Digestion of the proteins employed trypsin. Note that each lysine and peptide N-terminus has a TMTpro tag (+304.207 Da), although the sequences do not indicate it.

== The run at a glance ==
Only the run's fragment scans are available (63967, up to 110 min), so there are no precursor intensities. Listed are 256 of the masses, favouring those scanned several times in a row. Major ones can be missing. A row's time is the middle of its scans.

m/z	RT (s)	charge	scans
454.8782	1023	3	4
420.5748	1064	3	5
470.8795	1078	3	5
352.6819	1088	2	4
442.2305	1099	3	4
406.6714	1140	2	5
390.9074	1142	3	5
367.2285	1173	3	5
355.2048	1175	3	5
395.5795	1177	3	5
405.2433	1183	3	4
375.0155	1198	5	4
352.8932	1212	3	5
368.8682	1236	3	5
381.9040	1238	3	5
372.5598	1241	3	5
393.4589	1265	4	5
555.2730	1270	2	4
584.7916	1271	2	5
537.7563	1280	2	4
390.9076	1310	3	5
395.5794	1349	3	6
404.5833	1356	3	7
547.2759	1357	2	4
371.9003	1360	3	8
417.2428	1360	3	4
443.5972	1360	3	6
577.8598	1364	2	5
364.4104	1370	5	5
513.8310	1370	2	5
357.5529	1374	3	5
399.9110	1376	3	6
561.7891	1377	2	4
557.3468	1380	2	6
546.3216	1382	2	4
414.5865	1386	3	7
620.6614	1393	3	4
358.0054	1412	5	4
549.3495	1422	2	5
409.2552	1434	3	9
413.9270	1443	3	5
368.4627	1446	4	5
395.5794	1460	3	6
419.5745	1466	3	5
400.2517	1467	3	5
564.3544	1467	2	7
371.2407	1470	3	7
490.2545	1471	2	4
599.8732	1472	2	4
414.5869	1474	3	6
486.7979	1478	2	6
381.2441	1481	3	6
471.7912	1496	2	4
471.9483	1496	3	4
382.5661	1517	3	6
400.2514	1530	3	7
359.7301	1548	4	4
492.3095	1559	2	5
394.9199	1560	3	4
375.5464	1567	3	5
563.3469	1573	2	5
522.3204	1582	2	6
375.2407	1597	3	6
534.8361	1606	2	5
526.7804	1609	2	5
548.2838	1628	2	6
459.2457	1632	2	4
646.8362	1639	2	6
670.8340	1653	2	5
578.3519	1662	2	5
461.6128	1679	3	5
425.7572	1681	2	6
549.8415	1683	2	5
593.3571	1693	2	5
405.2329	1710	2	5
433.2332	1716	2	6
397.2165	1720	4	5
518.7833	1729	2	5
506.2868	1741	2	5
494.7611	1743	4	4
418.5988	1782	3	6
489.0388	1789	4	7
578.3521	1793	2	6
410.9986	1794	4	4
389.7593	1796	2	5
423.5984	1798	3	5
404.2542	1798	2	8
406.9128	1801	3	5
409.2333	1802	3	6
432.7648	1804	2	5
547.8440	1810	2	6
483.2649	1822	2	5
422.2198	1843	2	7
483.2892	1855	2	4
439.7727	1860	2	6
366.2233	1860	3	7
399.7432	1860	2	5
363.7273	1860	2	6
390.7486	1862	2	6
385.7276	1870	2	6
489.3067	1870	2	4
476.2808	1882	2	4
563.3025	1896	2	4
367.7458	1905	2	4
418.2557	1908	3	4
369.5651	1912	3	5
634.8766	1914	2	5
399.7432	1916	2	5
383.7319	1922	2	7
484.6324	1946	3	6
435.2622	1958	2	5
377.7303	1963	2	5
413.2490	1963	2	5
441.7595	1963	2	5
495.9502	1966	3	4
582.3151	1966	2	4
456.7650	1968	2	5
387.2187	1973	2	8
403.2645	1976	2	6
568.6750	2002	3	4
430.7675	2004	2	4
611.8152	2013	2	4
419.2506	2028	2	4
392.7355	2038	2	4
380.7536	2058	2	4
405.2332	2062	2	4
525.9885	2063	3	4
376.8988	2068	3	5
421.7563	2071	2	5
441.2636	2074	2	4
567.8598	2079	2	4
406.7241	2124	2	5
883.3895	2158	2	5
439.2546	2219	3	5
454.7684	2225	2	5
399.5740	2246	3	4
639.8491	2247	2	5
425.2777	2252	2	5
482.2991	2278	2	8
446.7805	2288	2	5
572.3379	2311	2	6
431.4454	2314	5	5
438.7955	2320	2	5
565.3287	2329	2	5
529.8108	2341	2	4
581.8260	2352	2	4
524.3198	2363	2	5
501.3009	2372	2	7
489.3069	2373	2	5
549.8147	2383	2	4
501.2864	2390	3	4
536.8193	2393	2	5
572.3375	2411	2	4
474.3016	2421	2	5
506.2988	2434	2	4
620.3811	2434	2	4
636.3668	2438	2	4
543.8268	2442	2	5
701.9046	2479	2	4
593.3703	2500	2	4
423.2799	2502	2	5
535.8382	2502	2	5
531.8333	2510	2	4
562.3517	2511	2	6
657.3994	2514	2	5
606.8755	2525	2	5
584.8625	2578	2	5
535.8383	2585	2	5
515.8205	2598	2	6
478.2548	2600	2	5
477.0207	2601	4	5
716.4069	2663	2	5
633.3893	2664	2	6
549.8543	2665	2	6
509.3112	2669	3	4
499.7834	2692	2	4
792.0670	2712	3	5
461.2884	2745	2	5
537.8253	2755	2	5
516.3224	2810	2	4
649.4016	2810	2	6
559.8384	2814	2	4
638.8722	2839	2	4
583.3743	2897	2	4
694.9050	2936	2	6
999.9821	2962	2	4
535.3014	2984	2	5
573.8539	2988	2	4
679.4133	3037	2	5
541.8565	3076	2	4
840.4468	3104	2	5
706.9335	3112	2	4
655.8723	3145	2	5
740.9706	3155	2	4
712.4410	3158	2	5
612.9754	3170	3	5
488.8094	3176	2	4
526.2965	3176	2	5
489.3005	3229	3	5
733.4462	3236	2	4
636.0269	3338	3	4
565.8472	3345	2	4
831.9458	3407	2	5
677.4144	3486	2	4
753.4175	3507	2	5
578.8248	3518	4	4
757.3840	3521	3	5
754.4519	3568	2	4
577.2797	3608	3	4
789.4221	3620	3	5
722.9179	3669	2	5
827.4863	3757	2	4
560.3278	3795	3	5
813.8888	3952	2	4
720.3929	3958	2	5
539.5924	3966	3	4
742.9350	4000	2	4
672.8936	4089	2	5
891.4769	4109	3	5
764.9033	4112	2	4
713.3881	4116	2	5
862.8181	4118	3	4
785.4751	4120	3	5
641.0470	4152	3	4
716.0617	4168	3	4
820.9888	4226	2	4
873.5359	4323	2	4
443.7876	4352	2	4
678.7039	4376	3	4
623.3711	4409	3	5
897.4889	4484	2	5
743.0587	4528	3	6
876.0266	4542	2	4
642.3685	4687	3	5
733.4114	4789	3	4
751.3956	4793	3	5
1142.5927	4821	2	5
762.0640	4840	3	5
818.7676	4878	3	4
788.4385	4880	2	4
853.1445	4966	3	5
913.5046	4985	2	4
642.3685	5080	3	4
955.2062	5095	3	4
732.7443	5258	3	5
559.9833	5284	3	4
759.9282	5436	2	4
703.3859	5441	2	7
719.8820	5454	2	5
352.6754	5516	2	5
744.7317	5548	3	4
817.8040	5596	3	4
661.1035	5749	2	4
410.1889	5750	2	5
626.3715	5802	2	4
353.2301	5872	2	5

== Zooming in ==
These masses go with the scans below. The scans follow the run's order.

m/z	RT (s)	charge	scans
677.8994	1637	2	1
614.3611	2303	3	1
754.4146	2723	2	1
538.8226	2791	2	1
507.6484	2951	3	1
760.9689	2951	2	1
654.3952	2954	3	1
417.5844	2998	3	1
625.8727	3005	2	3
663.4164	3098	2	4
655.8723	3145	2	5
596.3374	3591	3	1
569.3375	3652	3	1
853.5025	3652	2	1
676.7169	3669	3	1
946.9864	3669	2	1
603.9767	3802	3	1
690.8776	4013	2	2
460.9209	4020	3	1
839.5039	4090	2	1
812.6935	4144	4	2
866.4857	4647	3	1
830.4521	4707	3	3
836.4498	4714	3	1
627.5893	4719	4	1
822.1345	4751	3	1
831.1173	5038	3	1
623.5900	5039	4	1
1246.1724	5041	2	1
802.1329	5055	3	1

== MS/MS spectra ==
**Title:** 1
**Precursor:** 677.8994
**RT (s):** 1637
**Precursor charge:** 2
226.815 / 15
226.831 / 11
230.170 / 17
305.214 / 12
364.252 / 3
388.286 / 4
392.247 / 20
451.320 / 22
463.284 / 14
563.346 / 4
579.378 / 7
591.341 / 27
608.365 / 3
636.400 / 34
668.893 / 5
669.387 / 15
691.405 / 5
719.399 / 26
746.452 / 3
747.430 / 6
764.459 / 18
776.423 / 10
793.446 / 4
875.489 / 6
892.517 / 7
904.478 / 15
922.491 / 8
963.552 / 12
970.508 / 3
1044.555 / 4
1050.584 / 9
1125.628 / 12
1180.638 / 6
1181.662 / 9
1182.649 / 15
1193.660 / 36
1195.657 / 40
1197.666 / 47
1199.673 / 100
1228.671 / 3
Likeliest peptide: SAQQGQK (very strong, 99%)
Fragment assignments:
- 636.400: y3+
- 591.341: b3+
- 719.399: b4+
- 451.320: y1+
- 392.247: b1+
- 764.459: y4+
- 904.478: b6+
- 669.387: precursor-NH3++
- 463.284: b2+
- 963.552: y6+
- 305.214: cleaved tag
- 776.423: b5+
- 579.378: y2+
- 892.517: y5+
- 875.489: y5-NH3+
- 747.430: y4-NH3+
- 668.893: precursor-H2O++
- 691.405: a4+
- 563.346: a3+
- 746.452: y4-H2O+
- 364.252: a1+

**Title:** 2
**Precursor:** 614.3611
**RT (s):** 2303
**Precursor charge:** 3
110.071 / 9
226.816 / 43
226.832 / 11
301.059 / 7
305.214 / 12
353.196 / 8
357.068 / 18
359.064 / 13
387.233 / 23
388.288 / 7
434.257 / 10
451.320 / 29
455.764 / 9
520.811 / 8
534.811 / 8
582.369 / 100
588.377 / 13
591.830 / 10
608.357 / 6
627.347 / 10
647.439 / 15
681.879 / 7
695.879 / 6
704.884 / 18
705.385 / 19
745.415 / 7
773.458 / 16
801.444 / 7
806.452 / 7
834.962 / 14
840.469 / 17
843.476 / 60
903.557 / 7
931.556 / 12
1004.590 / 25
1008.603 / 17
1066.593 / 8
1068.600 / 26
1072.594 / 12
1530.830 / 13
Likeliest peptide: REDLLHGGAHK (very strong, 99%)
Fragment assignments:
- 451.320: y1+
- 387.233: y5++
- 705.385: b3+
- 773.458: y5+
- 588.377: y2+
- 931.556: b5+
- 305.214: cleaved tag
- 627.347: b9++
- 591.830: b8++
- 110.071: H immonium
- 455.764: y6++
- 534.811: b6++
- 353.196: b3++
- 681.879: y10-H2O++
- 801.444: b4-NH3+
- 903.557: a5+
- 695.879: b10++
- 608.357: precursor-H2O+++

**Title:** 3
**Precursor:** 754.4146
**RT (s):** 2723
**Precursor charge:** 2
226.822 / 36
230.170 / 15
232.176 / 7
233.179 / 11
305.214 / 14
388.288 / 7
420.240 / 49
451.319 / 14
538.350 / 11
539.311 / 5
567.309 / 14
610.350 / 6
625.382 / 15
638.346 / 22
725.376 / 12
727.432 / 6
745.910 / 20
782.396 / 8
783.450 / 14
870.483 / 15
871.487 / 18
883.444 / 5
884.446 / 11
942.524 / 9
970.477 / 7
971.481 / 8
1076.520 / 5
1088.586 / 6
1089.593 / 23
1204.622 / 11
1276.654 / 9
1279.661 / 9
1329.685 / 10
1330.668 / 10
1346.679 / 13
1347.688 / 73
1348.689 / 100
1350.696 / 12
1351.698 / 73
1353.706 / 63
Likeliest peptide: DFASGTSSK (very strong, 99%)
Fragment assignments:
- 420.240: b1+
- 638.346: b3+
- 870.483: y6+
- 625.382: y3+
- 567.309: b2+
- 305.214: cleaved tag
- 451.319: y1+
- 783.450: y5+
- 725.376: b4+
- 538.350: y2+
- 971.481: b7+ 13C
- 782.396: b5+
- 970.477: b7+
- 1088.586: y8+
- 610.350: a3+
- 883.444: b6+
- 539.311: a2+

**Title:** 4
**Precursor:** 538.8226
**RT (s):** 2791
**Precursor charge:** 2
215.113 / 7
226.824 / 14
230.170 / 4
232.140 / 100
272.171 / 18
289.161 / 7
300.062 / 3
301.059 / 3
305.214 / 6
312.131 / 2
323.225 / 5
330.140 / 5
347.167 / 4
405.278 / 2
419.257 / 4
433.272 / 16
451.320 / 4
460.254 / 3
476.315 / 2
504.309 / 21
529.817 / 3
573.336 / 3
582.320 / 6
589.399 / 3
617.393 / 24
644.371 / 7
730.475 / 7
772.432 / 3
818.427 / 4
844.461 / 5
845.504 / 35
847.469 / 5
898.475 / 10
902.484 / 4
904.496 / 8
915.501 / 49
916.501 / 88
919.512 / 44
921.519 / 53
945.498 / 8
Likeliest peptide: QALLDGR (very strong, 99%)
Fragment assignments:
- 232.140: y2+
- 845.504: b5+
- 617.393: b3+
- 504.309: b2+
- 433.272: b1+
- 644.371: y6+
- 730.475: b4+
- 215.113: y2-NH3+
- 305.214: cleaved tag
- 330.140: y3-NH3+
- 347.167: y3+
- 589.399: a3+
- 460.254: y4+
- 529.817: precursor-H2O++
- 573.336: y5+
- 405.278: a1+
- 476.315: a2+

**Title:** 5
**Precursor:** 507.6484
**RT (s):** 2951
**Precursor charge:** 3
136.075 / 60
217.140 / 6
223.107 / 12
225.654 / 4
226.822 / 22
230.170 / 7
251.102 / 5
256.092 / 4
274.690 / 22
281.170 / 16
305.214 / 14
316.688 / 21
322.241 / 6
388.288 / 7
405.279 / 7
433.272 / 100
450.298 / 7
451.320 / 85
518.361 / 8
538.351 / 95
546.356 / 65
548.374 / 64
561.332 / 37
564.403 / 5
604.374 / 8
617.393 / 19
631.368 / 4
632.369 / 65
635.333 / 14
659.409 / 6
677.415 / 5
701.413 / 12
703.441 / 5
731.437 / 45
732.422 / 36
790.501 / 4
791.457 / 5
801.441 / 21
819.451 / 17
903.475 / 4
Likeliest peptide: QQAVIEPK (very strong, 99%)
Fragment assignments:
- 433.272: b1+
- 451.320: y1+
- 632.369: b3+
- 548.374: y2+
- 731.437: b4+
- 561.332: b2+
- 274.690: y2++
- 305.214: cleaved tag
- 604.374: a3+
- 405.279: a1+
- 659.409: y3-H2O+
- 677.415: y3+
- 703.441: a4+
- 790.501: y4+
Further peaks fit a co-eluting peptide: QLADSYSK (3+, m/z 507.29): y2+ 538.351, b2+ 546.356, b3+ 617.393, y3+ 701.413, b4+ 732.422, b5+ 819.451, y5+ 903.475

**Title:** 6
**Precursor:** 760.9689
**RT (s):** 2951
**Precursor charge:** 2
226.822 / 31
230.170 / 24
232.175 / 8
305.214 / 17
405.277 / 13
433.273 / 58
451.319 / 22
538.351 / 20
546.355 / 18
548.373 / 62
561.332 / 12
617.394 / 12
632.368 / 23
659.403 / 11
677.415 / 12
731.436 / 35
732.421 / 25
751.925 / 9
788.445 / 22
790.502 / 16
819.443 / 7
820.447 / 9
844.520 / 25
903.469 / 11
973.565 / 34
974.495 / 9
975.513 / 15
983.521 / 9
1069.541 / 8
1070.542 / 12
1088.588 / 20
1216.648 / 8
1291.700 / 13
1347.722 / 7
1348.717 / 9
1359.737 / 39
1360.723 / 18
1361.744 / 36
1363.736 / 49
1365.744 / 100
The same neutral mass as scan 5, at another charge and at about the same time. The peaks in common include that scan's b1+, b2+, b3+, b4+, y1+, y2+, y3+ and y4+.
Likeliest peptide: QQAVIEPK (very strong, 99%)
Fragment assignments:
- 548.373: y2+
- 433.273: b1+
- 731.436: b4+
- 973.565: b6+
- 844.520: b5+
- 632.368: b3+
- 451.319: y1+
- 305.214: cleaved tag
- 790.502: y4+
- 405.277: a1+
- 561.332: b2+
- 677.415: y3+
- 659.403: y3-H2O+
Further peaks fit a co-eluting peptide: QLADSYSK (2+, m/z 760.43): y2+ 538.351, b2+ 546.355, b3+ 617.394, b4+ 732.421, y4+ 788.445, y5+ 903.469, b7+ 1069.541

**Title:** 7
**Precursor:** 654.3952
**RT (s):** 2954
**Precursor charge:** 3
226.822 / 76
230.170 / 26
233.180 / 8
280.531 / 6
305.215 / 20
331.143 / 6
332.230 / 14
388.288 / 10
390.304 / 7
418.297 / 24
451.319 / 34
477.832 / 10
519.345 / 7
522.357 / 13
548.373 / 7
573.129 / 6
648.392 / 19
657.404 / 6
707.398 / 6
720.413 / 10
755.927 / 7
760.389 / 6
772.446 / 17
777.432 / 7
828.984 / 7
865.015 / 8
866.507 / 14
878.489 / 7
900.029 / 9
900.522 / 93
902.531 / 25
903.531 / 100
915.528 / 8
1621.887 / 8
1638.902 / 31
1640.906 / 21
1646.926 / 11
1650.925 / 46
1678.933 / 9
Likeliest peptide: LTEETEKAK (very strong, 99%)
Fragment assignments:
- 451.319: y1+
- 418.297: b1+
- 305.215: cleaved tag
- 648.392: b3+
- 772.446: y8++
- 522.357: y2+
- 477.832: y3++
- 720.413: b7++
- 755.927: b8++
- 390.304: a1+
- 777.432: b4+
- 878.489: b5+
- 519.345: b2+
- 657.404: y6++

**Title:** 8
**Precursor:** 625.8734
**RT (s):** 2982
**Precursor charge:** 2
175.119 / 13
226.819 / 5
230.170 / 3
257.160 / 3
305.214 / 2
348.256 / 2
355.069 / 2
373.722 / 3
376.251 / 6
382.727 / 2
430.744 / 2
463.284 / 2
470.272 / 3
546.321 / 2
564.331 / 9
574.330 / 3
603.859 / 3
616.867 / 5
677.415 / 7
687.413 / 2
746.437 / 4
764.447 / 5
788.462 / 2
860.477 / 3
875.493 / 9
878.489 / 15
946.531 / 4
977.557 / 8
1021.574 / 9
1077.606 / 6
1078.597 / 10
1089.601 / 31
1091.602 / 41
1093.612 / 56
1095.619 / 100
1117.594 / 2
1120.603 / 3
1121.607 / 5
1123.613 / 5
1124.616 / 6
Likeliest peptide: ASTISNVVR (very strong, 99%)
Fragment assignments:
- 878.489: b6+
- 175.119: y1+
- 875.493: y8+
- 564.331: b3+
- 977.557: b7+
- 677.415: b4+
- 376.251: b1+
- 764.447: b5+
- 616.867: precursor-H2O++
- 746.437: b5-H2O+
- 574.330: y5+
- 257.160: y2-NH3+
- 470.272: y4-NH3+
- 860.477: b6-H2O+
- 348.256: a1+
- 463.284: b2+
- 546.321: b3-H2O+
- 788.462: y7+
- 305.214: cleaved tag
- 687.413: y6+

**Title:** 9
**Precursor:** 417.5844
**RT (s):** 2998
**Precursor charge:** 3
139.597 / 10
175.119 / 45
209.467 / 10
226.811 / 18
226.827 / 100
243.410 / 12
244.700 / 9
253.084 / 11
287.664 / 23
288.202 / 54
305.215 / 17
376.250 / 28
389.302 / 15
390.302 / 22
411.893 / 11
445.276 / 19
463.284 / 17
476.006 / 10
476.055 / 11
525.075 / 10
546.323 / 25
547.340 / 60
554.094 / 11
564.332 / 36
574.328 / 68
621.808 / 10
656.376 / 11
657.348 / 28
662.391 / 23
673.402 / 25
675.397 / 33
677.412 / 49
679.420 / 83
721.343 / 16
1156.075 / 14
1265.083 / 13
The same neutral mass as scan 8, in a different charge state and at about the same time. The peaks in common include scan 8's b1+, b2+, b3+, b4+, y1+ and y5+.
Likeliest peptide: ASTISNVVR (strong, 95%)
Fragment assignments:
- 574.328: y5+
- 677.412: b4+
- 175.119: y1+
- 564.332: b3+
- 376.250: b1+
- 546.323: b3-H2O+
- 287.664: y5++
- 445.276: b2-H2O+
- 463.284: b2+
- 305.215: cleaved tag

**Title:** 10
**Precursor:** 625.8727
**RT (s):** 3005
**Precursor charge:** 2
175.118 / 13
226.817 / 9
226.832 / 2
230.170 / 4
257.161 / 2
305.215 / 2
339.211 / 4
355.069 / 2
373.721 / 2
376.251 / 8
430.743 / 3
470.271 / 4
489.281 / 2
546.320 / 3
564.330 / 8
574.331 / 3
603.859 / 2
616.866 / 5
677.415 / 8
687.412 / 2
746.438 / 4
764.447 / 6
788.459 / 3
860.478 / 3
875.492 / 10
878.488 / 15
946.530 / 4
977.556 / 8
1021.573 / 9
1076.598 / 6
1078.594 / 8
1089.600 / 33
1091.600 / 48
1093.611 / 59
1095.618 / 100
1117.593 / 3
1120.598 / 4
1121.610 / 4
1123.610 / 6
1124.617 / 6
Same neutral mass as scan 9, in a different charge state and at about the same time. Recurring here: that scan's b1+, b3+, b4+, y1+ and y5+.
Likeliest peptide: ASTISNVVR (very strong, 99%)
Fragment assignments:
- 878.488: b6+
- 175.118: y1+
- 875.492: y8+
- 376.251: b1+
- 677.415: b4+
- 564.330: b3+
- 977.556: b7+
- 764.447: b5+
- 616.866: precursor-H2O++
- 746.438: b5-H2O+
- 470.271: y4-NH3+
- 574.331: y5+
- 546.320: b3-H2O+
- 860.478: b6-H2O+
- 788.459: y7+
- 305.215: cleaved tag
- 257.161: y2-NH3+
- 687.412: y6+

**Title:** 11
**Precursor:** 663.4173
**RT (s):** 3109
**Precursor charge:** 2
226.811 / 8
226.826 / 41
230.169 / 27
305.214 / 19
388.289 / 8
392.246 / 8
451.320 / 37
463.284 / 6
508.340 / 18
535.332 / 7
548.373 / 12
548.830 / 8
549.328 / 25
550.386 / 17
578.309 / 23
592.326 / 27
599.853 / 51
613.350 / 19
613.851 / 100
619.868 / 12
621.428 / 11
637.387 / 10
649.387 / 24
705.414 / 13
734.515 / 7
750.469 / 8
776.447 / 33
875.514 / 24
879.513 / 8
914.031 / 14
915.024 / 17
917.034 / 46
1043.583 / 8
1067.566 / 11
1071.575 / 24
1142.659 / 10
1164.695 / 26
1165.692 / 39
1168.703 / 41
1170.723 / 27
Likeliest peptide: SAEIAVK (strong, 90%)
Fragment assignments:
- 451.320: y1+
- 776.447: b5+
- 592.326: b3+
- 875.514: b6+
- 305.214: cleaved tag
- 550.386: y2+
- 705.414: b4+
- 621.428: y3+
- 392.246: b1+
- 734.515: y4+
- 463.284: b2+
Further peaks fit a co-eluting peptide: TGDKVELEGK (3+, m/z 663.40): y2+ 508.340, b3+ 578.309, y3+ 637.387, y4+ 750.469, y5+ 879.513

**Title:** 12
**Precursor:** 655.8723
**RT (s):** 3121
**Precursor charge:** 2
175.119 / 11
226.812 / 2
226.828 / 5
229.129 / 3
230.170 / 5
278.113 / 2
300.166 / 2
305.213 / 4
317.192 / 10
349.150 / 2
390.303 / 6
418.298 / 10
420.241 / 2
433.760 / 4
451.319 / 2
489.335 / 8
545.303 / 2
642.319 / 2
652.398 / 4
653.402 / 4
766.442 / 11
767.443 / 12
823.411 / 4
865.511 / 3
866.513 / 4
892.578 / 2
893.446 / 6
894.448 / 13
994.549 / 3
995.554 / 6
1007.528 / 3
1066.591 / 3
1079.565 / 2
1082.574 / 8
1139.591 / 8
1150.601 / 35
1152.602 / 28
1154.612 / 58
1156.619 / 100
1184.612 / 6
Likeliest peptide: IAYNVEAAR (very strong, 99%)
Fragment assignments:
- 175.119: y1+
- 766.442: b4+
- 418.298: b1+
- 317.192: y3+
- 489.335: b2+
- 390.303: a1+
- 893.446: y8+
- 305.213: cleaved tag
- 652.398: b3+
- 865.511: b5+
- 229.129: y2-NH3+
- 994.549: b6+
- 300.166: y3-NH3+
- 642.319: y6-NH3+
- 545.303: y5+

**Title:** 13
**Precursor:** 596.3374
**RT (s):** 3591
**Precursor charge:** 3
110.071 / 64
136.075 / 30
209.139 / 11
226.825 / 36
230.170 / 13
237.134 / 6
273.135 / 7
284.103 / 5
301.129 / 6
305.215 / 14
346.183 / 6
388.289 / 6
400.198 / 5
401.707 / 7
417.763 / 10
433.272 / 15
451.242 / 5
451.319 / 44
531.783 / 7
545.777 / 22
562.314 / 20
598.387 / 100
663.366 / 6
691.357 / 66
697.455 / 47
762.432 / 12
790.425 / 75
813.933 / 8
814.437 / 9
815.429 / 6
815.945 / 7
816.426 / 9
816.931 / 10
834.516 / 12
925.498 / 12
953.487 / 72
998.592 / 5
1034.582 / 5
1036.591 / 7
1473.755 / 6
Likeliest peptide: QEEVYHVFK (very strong, 99%)
Fragment assignments:
- 598.387: y2+
- 790.425: b4+
- 953.487: b5+
- 691.357: b3+
- 110.071: H immonium
- 697.455: y3+
- 451.319: y1+
- 136.075: Y immonium
- 545.777: b6++
- 562.314: b2+
- 433.272: b1+
- 305.215: cleaved tag
- 925.498: a5+
- 762.432: a4+
- 834.516: y4+
- 209.139: internal HV-CO
- 417.763: y4++
- 273.135: internal YH-CO
- 301.129: internal YH
- 663.366: a3+
- 237.134: internal HV
- 400.198: internal VYH

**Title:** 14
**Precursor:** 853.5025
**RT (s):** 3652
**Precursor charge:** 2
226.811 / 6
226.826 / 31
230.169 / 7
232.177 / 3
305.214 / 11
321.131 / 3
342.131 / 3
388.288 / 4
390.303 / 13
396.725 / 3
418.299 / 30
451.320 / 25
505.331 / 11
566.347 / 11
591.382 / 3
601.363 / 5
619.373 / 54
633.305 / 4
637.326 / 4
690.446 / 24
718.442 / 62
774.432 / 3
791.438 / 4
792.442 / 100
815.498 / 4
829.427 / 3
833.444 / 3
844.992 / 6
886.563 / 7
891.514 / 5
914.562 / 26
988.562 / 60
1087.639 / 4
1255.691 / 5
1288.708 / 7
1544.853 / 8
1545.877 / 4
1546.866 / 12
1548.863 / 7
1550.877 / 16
Likeliest peptide: ISNVPVPEDK (very strong, 99%)
Fragment assignments:
- 792.442: y4+
- 718.442: b4+
- 988.562: y6+
- 619.373: b3+
- 418.299: b1+
- 914.562: b6+
- 451.320: y1+
- 690.446: a4+
- 390.303: a1+
- 305.214: cleaved tag
- 505.331: b2+
- 566.347: y2+
- 886.563: a6+
- 1288.708: y9+
- 844.992: precursor-NH3++
- 891.514: y5+
- 1255.691: b9+
- 601.363: b3-H2O+
- 1087.639: y7+
- 815.498: b5+
- 591.382: a3+
- 774.432: y4-H2O+
- 342.131: internal PED

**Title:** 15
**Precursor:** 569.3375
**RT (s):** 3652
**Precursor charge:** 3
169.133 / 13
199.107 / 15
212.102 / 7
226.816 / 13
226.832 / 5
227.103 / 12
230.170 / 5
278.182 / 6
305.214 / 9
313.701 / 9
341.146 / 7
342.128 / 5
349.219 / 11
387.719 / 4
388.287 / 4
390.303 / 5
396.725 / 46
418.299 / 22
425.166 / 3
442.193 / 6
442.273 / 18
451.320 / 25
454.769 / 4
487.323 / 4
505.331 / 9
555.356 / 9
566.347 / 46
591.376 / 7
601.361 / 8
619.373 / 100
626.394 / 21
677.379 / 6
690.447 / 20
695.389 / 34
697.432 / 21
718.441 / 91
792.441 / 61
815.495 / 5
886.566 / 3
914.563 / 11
Same neutral mass as scan 14, in a different charge state and at about the same time. Recurring here: scan 14's b2+, b3+, b4+, b5+, b6+, y1+, y2+ and y4+.
Likeliest peptide: ISNVPVPEDK (very strong, 99%)
Fragment assignments:
- 619.373: b3+
- 718.441: b4+
- 792.441: y4+
- 566.347: y2+
- 396.725: y4++
- 695.389: y3+
- 451.320: y1+
- 418.299: b1+
- 690.447: a4+
- 199.107: internal PE-CO
- 227.103: internal PE
- 914.563: b6+
- 305.214: cleaved tag
- 505.331: b2+
- 601.361: b3-H2O+
- 591.376: a3+
- 677.379: y3-H2O+
- 815.495: b5+
- 390.303: a1+
- 342.128: internal PED
- 487.323: b2-H2O+
- 387.719: y4-H2O++
- 886.566: a6+

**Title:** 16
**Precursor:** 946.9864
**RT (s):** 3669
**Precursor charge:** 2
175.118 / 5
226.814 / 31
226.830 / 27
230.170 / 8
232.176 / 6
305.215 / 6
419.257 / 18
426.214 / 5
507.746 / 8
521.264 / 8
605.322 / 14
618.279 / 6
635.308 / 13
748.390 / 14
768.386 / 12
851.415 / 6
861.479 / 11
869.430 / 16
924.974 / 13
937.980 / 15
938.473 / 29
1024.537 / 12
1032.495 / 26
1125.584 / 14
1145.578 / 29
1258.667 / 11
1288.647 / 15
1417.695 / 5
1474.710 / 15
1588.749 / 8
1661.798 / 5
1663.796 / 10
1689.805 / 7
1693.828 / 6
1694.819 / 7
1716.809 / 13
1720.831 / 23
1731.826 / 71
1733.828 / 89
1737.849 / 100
Likeliest peptide: NGEYTYIINTTSGR (very strong, 99%)
Fragment assignments:
- 1145.578: b7+
- 938.473: precursor-NH3++
- 1032.495: b6+
- 419.257: b1+
- 869.430: b5+
- 1288.647: y11+
- 937.980: precursor-H2O++
- 1474.710: y13+
- 605.322: b3+
- 1125.584: y10+
- 748.390: y7+
- 635.308: y6+
- 768.386: b4+
- 1024.537: y9+
- 861.479: y8+
- 1258.667: b8+
- 521.264: y5+
- 305.215: cleaved tag
- 618.279: y6-NH3+
- 851.415: b5-H2O+
- 1417.695: y12+
- 175.118: y1+

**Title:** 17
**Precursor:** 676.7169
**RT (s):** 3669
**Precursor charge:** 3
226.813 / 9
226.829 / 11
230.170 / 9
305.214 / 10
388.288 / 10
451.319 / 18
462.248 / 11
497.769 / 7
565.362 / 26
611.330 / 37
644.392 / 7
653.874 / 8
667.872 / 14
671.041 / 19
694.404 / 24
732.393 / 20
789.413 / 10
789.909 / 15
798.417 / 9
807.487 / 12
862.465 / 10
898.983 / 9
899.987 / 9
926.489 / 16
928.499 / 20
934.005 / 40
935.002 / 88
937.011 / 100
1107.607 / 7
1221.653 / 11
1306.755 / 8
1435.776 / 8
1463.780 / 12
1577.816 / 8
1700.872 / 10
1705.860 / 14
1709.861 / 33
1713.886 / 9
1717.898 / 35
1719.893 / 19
Likeliest peptide: FGREEALNLENK (very strong, 99%)
Fragment assignments:
- 611.330: b8++
- 565.362: y2+
- 694.404: y3+
- 732.393: b10++
- 671.041: precursor-NH3+++
- 451.319: y1+
- 789.909: b11++ 13C
- 667.872: b9++
- 1463.780: b10+
- 807.487: y4+
- 1221.653: b8+
- 462.248: b5++
- 305.214: cleaved tag
- 789.413: b11++
- 1577.816: b11+
- 1435.776: a10+
- 497.769: b6++
- 1107.607: b7+

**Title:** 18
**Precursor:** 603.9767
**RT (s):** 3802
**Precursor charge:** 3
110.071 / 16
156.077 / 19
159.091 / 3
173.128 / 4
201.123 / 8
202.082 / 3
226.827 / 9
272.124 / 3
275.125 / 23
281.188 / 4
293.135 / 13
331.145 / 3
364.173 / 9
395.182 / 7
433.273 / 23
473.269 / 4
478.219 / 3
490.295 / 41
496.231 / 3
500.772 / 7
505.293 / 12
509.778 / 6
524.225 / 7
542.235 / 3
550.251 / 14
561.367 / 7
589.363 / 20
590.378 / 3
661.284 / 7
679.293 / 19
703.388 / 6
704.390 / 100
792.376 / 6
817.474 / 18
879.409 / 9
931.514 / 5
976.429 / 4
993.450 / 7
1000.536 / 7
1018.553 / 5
Likeliest peptide: QGVDLNSIEWAHH (very strong, 99%)
Fragment assignments:
- 704.390: b4+
- 490.295: b2+
- 275.125: y2-H2O+
- 433.273: b1+
- 589.363: b3+
- 679.293: y5+
- 156.077: y1+
- 817.474: b5+
- 110.071: H immonium
- 550.251: y4+
- 293.135: y2+
- 364.173: y3+
- 879.409: y7+
- 201.123: internal SI
- 661.284: y5-H2O+
- 524.225: internal EWAH
- 1000.536: b7-H2O+
- 993.450: y8+
- 395.182: internal WAH
- 561.367: a3+
- 792.376: y6+
- 931.514: b6+
- 1018.553: b7+
- 473.269: b2-NH3+
- 173.128: internal SI-CO
- 976.429: y8-NH3+
- 272.124: internal GVD
- 159.091: W immonium
- 202.082: internal NS
- 331.145: y5-H2O++

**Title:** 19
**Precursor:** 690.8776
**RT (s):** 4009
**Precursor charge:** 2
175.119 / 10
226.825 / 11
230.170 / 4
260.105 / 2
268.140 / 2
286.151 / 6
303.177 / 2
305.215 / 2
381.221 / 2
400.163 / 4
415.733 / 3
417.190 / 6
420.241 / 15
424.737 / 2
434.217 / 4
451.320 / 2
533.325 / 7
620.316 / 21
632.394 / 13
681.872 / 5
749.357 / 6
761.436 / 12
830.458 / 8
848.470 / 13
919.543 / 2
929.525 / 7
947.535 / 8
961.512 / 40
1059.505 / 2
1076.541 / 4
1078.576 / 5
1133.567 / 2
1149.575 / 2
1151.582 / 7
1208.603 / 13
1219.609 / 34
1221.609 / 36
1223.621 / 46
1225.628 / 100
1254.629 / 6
Likeliest peptide: DLVESVMQR (very strong, 99%)
Fragment assignments:
- 961.512: y8+
- 620.316: y5+
- 420.241: b1+
- 848.470: b5+
- 632.394: b3+
- 761.436: b4+
- 175.119: y1+
- 830.458: b5-H2O+
- 947.535: b6+
- 533.325: b2+
- 929.525: b6-H2O+
- 417.190: y3-NH3+
- 286.151: y2-NH3+
- 749.357: y6+
- 1078.576: b7+
- 681.872: precursor-H2O++
- 434.217: y3+
- 919.543: a6+
- 305.215: cleaved tag
- 303.177: y2+

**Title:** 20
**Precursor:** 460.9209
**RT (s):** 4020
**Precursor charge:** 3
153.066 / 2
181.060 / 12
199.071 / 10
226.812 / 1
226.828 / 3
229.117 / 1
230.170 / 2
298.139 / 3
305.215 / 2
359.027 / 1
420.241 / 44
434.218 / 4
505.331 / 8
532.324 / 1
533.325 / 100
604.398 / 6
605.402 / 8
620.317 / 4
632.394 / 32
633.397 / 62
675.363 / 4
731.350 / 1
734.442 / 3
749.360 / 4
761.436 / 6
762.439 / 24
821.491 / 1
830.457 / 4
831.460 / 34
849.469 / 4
The same neutral mass as scan 19, in a different charge state and at about the same time. Recurring here: that scan's b1+, b2+, b3+, b4+, y3+, y5+ and y6+.
Likeliest peptide: DLVESVMQR (very strong, 99%)
Fragment assignments:
- 533.325: b2+
- 420.241: b1+
- 632.394: b3+
- 505.331: a2+
- 761.436: b4+
- 604.398: a3+
- 830.457: b5-H2O+
- 749.360: y6+
- 620.317: y5+
- 434.218: y3+
- 305.215: cleaved tag
- 731.350: y6-H2O+
- 229.117: internal VE

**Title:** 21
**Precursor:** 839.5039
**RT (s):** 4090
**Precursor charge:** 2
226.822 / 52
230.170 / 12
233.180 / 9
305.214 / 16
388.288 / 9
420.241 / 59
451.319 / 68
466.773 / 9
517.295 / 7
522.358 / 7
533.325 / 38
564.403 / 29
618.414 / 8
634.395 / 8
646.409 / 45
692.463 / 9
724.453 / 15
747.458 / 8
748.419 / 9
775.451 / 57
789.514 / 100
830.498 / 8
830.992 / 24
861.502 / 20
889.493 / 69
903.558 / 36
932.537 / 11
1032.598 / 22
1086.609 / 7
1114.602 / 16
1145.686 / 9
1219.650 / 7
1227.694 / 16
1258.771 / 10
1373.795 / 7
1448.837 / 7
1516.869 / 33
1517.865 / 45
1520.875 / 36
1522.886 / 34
Likeliest peptide: DLLENPQLK (very strong, 99%)
Fragment assignments:
- 789.514: y4+
- 889.493: b5+
- 451.319: y1+
- 420.241: b1+
- 775.451: b4+
- 646.409: b3+
- 533.325: b2+
- 903.558: y5+
- 564.403: y2+
- 830.992: precursor-NH3++
- 1032.598: y6+
- 1227.694: b8+
- 1114.602: b7+
- 305.214: cleaved tag
- 1258.771: y8+
- 692.463: y3+
- 1145.686: y7+
- 830.498: precursor-H2O++
- 618.414: a3+
- 747.458: a4+
- 1086.609: a7+
Further peaks fit a co-eluting peptide: IADGSIATADMANSAVTTAK (3+, m/z 839.46): y2+ 522.358, y4+ 724.453, b5+ 748.419, b6+ 861.502, b7+ 932.537, b10+ 1219.650

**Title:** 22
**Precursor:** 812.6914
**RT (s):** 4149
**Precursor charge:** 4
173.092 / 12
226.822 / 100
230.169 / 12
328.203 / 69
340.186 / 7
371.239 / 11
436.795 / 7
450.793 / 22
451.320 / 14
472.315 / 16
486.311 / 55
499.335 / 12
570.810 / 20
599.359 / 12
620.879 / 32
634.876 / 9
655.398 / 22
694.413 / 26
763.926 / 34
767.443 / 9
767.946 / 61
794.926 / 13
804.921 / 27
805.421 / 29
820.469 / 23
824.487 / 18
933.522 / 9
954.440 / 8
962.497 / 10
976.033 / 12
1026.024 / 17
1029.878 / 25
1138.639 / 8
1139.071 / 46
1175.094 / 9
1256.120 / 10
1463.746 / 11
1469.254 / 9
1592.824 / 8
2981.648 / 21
Likeliest peptide: KYAPEAGGSGIPEIEGALEDQRPVR (strong, 90%)
Fragment assignments:
- 328.203: y5++
- 486.311: b3++
- 1139.071: y22++
- 763.926: b10++
- 805.421: y14++ 13C
- 804.921: y14++
- 820.469: b11++
- 655.398: y5+
- 450.793: b2++
- 570.810: y10++
- 1026.024: y20++
- 599.359: b5++
- 371.239: y3+
- 1256.120: y24++
- 634.876: b6++
- 933.522: b13++
- 340.186: internal IPE

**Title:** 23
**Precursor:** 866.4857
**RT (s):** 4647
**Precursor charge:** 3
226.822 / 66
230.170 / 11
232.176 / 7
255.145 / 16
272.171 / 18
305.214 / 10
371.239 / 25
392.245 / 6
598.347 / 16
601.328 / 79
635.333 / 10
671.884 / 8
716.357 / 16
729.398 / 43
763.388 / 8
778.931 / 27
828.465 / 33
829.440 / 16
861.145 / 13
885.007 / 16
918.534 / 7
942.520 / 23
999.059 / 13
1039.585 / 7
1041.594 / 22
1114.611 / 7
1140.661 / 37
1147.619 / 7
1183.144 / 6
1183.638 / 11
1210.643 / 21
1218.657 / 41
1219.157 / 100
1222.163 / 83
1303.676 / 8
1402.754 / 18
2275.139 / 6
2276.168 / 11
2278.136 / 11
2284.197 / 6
Likeliest peptide: SENQKFDVVLIDTEVPR (very strong, 99%)
Fragment assignments:
- 601.328: y5+
- 729.398: b7++
- 1140.661: y10+
- 828.465: b9++
- 778.931: b8++
- 371.239: y3+
- 942.520: y8+
- 1041.594: y9+
- 272.171: y2+
- 1402.754: y12+
- 829.440: y7+
- 598.347: b5++
- 885.007: b10++
- 716.357: y6+
- 255.145: y2-NH3+
- 999.059: b12++
- 305.214: cleaved tag
- 635.333: b3+
- 671.884: b6++
- 763.388: b4+
- 392.245: b1+

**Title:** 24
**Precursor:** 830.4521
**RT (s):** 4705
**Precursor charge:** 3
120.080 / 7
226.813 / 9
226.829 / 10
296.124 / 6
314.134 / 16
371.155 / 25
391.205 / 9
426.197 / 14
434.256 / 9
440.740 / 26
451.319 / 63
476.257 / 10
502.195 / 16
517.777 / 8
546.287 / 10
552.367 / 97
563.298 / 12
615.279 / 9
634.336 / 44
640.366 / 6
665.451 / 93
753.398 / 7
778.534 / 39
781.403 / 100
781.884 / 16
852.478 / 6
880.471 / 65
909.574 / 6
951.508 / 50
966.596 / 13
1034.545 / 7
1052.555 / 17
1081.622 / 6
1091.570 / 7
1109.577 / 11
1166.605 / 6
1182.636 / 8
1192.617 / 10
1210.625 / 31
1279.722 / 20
Likeliest peptide: EEAFVATGTPTDGMILTK (very strong, 99%)
Fragment assignments:
- 781.403: b4+
- 552.367: y2+
- 665.451: y3+
- 880.471: b5+
- 451.319: y1+
- 951.508: b6+
- 634.336: b3+
- 778.534: y4+
- 1210.625: b9+
- 371.155: internal PTDG
- 1279.722: y9+
- 1052.555: b7+
- 502.195: internal PTDGM
- 314.134: internal PTD
- 966.596: y6+
- 563.298: b2+
- 1109.577: b8+
- 1192.617: b9-H2O+
- 615.279: internal PTDGMI
- 434.256: b1+
- 1182.636: a9+
- 120.080: F immonium
- 1034.545: b7-H2O+
- 1091.570: b8-H2O+
- 296.124: internal PTD-H2O
- 909.574: y5+
- 640.366: y9++
- 1081.622: y7+
- 852.478: a5+

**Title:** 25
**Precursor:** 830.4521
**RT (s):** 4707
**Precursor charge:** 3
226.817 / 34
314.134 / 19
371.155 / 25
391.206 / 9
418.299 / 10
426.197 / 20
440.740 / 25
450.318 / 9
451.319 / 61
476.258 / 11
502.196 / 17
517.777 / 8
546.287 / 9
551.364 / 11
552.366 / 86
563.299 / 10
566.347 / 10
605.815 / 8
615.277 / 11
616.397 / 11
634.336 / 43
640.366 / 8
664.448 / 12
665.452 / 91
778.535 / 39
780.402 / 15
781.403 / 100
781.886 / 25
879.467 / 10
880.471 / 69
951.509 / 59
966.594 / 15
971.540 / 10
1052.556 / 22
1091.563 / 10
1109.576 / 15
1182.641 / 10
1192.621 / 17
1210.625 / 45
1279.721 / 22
Same precursor as scan 24 and at about the same time. Recurring here: scan 24's b9+, y1+, y2+, y3+, y4+, y6+, y9+ and y9++.
Likeliest peptide: EEAFVATGTPTDGMILTK (very strong, 99%)
Fragment assignments:
- 781.403: b4+
- 665.452: y3+
- 552.366: y2+
- 880.471: b5+
- 451.319: y1+
- 951.509: b6+
- 1210.625: b9+
- 634.336: b3+
- 778.535: y4+
- 371.155: internal PTDG
- 1279.721: y9+
- 1052.556: b7+
- 314.134: internal PTD
- 1192.621: b9-H2O+
- 502.196: internal PTDGM
- 966.594: y6+
- 1109.576: b8+
- 615.277: internal PTDGMI
- 1091.563: b8-H2O+
- 563.299: b2+
- 640.366: y9++

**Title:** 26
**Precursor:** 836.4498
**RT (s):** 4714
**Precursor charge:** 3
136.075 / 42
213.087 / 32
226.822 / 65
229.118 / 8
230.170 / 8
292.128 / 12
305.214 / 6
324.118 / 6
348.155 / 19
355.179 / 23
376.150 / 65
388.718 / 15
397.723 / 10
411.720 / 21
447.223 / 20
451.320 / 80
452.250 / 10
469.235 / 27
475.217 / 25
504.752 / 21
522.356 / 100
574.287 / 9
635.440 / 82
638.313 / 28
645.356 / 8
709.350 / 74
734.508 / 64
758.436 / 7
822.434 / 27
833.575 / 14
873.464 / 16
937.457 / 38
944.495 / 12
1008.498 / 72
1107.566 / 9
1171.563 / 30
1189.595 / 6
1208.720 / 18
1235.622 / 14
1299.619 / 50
Likeliest peptide: M[Oxidation]ADAIDAYQPDYVVLAK (very strong, 99%)
Fragment assignments:
- 522.356: y2+
- 635.440: y3+
- 451.320: y1+
- 709.350: b4+
- 1008.498: b7+
- 376.150: internal PDY
- 734.508: y4+
- 1299.619: b9+
- 136.075: Y immonium
- 937.457: b6+
- 213.087: internal PD
- 1171.563: b8+
- 638.313: b3+
- 822.434: b5+
- 475.217: internal PDYV
- 1208.720: y8+
- 873.464: b6-CH4SO+
- 833.575: y5+
- 1235.622: b9-CH4SO+
- 944.495: b7-CH4SO+
- 292.128: internal YQ
- 452.250: b1+
- 574.287: internal PDYVV
- 1107.566: b8-CH4SO+
- 645.356: b4-CH4SO+
- 229.118: internal ID
- 758.436: b5-CH4SO+
- 305.214: cleaved tag

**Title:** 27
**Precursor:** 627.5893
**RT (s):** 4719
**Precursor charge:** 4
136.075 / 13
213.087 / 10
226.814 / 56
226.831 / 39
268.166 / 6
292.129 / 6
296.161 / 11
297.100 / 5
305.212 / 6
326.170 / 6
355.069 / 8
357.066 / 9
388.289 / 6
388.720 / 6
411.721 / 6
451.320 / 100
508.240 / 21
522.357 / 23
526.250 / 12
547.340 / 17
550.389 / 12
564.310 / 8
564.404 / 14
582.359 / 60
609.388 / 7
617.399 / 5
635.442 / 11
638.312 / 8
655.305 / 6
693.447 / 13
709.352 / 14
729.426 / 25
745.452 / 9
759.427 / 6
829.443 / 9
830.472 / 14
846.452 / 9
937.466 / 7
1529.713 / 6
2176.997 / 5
The same neutral mass as scan 26, at another charge and at about the same time. Shared peaks include scan 26's b3+, b4+, b6+, y1+, y2+ and y3+.
Likeliest peptide: M[Oxidation]ADAIDAYQPDYVVLAK (strong, 90%)
Fragment assignments:
- 451.320: y1+
- 522.357: y2+
- 709.352: b4+
- 136.075: Y immonium
- 635.442: y3+
- 638.312: b3+
- 937.466: b6+
- 305.212: cleaved tag

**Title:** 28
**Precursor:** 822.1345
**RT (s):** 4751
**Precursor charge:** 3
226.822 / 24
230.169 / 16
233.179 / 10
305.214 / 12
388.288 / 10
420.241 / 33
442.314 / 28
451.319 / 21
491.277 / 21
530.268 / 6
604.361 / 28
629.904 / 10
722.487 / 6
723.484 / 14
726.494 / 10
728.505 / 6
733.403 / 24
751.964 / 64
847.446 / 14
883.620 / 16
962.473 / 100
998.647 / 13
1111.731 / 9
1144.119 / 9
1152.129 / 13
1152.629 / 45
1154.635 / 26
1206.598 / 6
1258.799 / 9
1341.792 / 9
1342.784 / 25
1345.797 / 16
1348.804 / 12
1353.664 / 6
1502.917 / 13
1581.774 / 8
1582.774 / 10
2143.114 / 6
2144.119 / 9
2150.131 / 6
Likeliest peptide: DALENDPFFLDKK (very strong, 99%)
Fragment assignments:
- 962.473: b6+
- 751.964: y7++
- 420.241: b1+
- 442.314: y2++
- 604.361: b3+
- 733.403: b4+
- 491.277: b2+
- 451.319: y1+
- 883.620: y2+
- 847.446: b5+
- 1502.917: y7+
- 998.647: y3+
- 305.214: cleaved tag
- 629.904: y5++
- 1582.774: b11+ 13C
- 1111.731: y4+
- 1258.799: y5+
- 1581.774: b11+
- 1206.598: b8+
- 1353.664: b9+

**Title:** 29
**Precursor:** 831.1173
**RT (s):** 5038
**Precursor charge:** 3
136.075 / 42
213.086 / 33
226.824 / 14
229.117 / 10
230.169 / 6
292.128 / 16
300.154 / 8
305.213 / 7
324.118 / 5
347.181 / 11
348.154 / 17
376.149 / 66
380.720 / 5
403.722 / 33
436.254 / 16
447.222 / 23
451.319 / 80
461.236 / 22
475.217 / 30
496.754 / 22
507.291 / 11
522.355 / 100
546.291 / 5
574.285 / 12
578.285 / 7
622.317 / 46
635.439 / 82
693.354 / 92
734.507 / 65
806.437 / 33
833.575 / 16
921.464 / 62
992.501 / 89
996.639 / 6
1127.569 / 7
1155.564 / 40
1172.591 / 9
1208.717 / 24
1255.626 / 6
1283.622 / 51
Compared with scan 26, this peptide measures about 16.00 Da lighter. The peaks in common include that scan's y1+, y2+, y3+, y4+, y5+ and y8+. Moved by the same mass: that scan's b1+ to 436.254, b3+ to 622.317, b4+ to 693.354, b5+ to 806.437, b6+ to 921.464.
Likeliest peptide: MADAIDAYQPDYVVLAK (very strong, 99%)
Fragment assignments:
- 522.355: y2+
- 693.354: b4+
- 992.501: b7+
- 635.439: y3+
- 451.319: y1+
- 376.149: internal PDY
- 734.507: y4+
- 921.464: b6+
- 1283.622: b9+
- 622.317: b3+
- 136.075: Y immonium
- 1155.564: b8+
- 806.437: b5+
- 213.086: internal PD
- 475.217: internal PDYV
- 1208.717: y8+
- 292.128: internal YQ
- 833.575: y5+
- 436.254: b1+
- 574.285: internal PDYVV
- 507.291: b2+
- 229.117: internal ID
- 300.154: internal DAI
- 1127.569: a8+
- 305.213: cleaved tag
- 1255.626: a9+
- 996.639: y6+

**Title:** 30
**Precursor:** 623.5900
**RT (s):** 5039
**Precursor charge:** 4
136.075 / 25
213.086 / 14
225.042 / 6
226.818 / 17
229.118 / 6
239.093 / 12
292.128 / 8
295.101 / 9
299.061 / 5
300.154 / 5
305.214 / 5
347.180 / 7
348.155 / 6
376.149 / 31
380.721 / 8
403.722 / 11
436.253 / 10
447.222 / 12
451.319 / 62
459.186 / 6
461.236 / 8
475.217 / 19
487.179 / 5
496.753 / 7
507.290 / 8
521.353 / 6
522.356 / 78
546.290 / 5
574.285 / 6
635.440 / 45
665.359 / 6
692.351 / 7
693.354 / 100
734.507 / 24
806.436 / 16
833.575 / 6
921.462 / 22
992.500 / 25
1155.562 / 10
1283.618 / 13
The same neutral mass as scan 29, at another charge and at about the same time. The peaks in common include scan 29's b7+, b8+, b9+, y1+, y2+, y3+, y4+ and y5+.
Likeliest peptide: MADAIDAYQPDYVVLAK (very strong, 99%)
Fragment assignments:
- 693.354: b4+
- 522.356: y2+
- 451.319: y1+
- 635.440: y3+
- 376.149: internal PDY
- 992.500: b7+
- 136.075: Y immonium
- 734.507: y4+
- 921.462: b6+
- 475.217: internal PDYV
- 806.436: b5+
- 213.086: internal PD
- 1283.618: b9+
- 436.253: b1+
- 1155.562: b8+
- 292.128: internal YQ
- 507.290: b2+
- 574.285: internal PDYVV
- 833.575: y5+
- 665.359: a4+
- 229.118: internal ID
- 305.214: cleaved tag
- 300.154: internal DAI

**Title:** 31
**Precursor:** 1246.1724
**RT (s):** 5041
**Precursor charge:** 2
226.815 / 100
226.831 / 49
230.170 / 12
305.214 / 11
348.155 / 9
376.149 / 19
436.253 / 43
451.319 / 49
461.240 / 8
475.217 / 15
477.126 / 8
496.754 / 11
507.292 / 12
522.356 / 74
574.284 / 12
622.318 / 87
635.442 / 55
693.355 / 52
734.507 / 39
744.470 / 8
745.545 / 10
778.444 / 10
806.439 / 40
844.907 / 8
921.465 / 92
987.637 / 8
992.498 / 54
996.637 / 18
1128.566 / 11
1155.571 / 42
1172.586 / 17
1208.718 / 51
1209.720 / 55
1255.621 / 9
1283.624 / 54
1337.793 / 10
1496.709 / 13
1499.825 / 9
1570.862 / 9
Same neutral mass as scan 29, in a different charge state and at about the same time. The peaks in common include that scan's b8+, b9+, y1+, y2+, y3+, y4+, y6+ and y8+.
Likeliest peptide: MADAIDAYQPDYVVLAK (very strong, 99%)
Fragment assignments:
- 921.465: b6+
- 622.318: b3+
- 522.356: y2+
- 1209.720: y8+ 13C
- 635.442: y3+
- 992.498: b7+
- 1283.624: b9+
- 693.355: b4+
- 1208.718: y8+
- 451.319: y1+
- 436.253: b1+
- 1155.571: b8+
- 806.439: b5+
- 734.507: y4+
- 376.149: internal PDY
- 996.637: y6+
- 475.217: internal PDYV
- 507.292: b2+
- 574.284: internal PDYVV
- 305.214: cleaved tag
- 778.444: a5+
- 1255.621: a9+
- 1499.825: y10+
- 1570.862: y11+

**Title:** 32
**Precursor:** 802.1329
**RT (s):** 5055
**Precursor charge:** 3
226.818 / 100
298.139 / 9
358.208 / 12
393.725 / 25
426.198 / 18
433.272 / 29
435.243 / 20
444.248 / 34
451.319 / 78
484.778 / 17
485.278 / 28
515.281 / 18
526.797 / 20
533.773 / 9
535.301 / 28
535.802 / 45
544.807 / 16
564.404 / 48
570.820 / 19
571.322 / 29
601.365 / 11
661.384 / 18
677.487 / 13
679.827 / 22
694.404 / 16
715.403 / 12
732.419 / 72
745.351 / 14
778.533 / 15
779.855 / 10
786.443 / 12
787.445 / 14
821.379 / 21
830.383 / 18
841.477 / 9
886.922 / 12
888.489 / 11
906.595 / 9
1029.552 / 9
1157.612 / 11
Likeliest peptide: LDQAPEAQVELQTLIK (very strong, 99%)
Fragment assignments:
- 451.319: y1+
- 732.419: b4+
- 564.404: y2+
- 426.198: internal QAPE
- 661.384: b3+
- 778.533: y4+
- 677.487: y3+
- 1157.612: b8+
- 298.139: internal APE
- 1029.552: b7+
- 906.595: y5+

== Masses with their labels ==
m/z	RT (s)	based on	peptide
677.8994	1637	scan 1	SAQQGQK
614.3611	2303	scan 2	REDLLHGGAHK
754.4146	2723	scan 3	DFASGTSSK
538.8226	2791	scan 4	QALLDGR
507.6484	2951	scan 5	QQAVIEPK
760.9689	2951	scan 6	QQAVIEPK
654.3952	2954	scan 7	LTEETEKAK
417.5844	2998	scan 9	ASTISNVVR
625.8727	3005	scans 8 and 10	ASTISNVVR
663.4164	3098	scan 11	SAEIAVK
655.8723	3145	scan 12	IAYNVEAAR
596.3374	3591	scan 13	QEEVYHVFK
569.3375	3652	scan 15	ISNVPVPEDK
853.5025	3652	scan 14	ISNVPVPEDK
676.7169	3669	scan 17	FGREEALNLENK
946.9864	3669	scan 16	NGEYTYIINTTSGR
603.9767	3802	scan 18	QGVDLNSIEWAHH
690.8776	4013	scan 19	DLVESVMQR
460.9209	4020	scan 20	DLVESVMQR
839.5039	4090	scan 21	DLLENPQLK
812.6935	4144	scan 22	KYAPEAGGSGIPEIEGALEDQRPVR
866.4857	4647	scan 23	SENQKFDVVLIDTEVPR
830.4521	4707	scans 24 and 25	EEAFVATGTPTDGMILTK
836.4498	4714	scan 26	M[Oxidation]ADAIDAYQPDYVVLAK
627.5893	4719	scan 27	M[Oxidation]ADAIDAYQPDYVVLAK
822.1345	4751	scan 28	DALENDPFFLDKK
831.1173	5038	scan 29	MADAIDAYQPDYVVLAK
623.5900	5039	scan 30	MADAIDAYQPDYVVLAK
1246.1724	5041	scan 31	MADAIDAYQPDYVVLAK
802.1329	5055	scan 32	LDQAPEAQVELQTLIK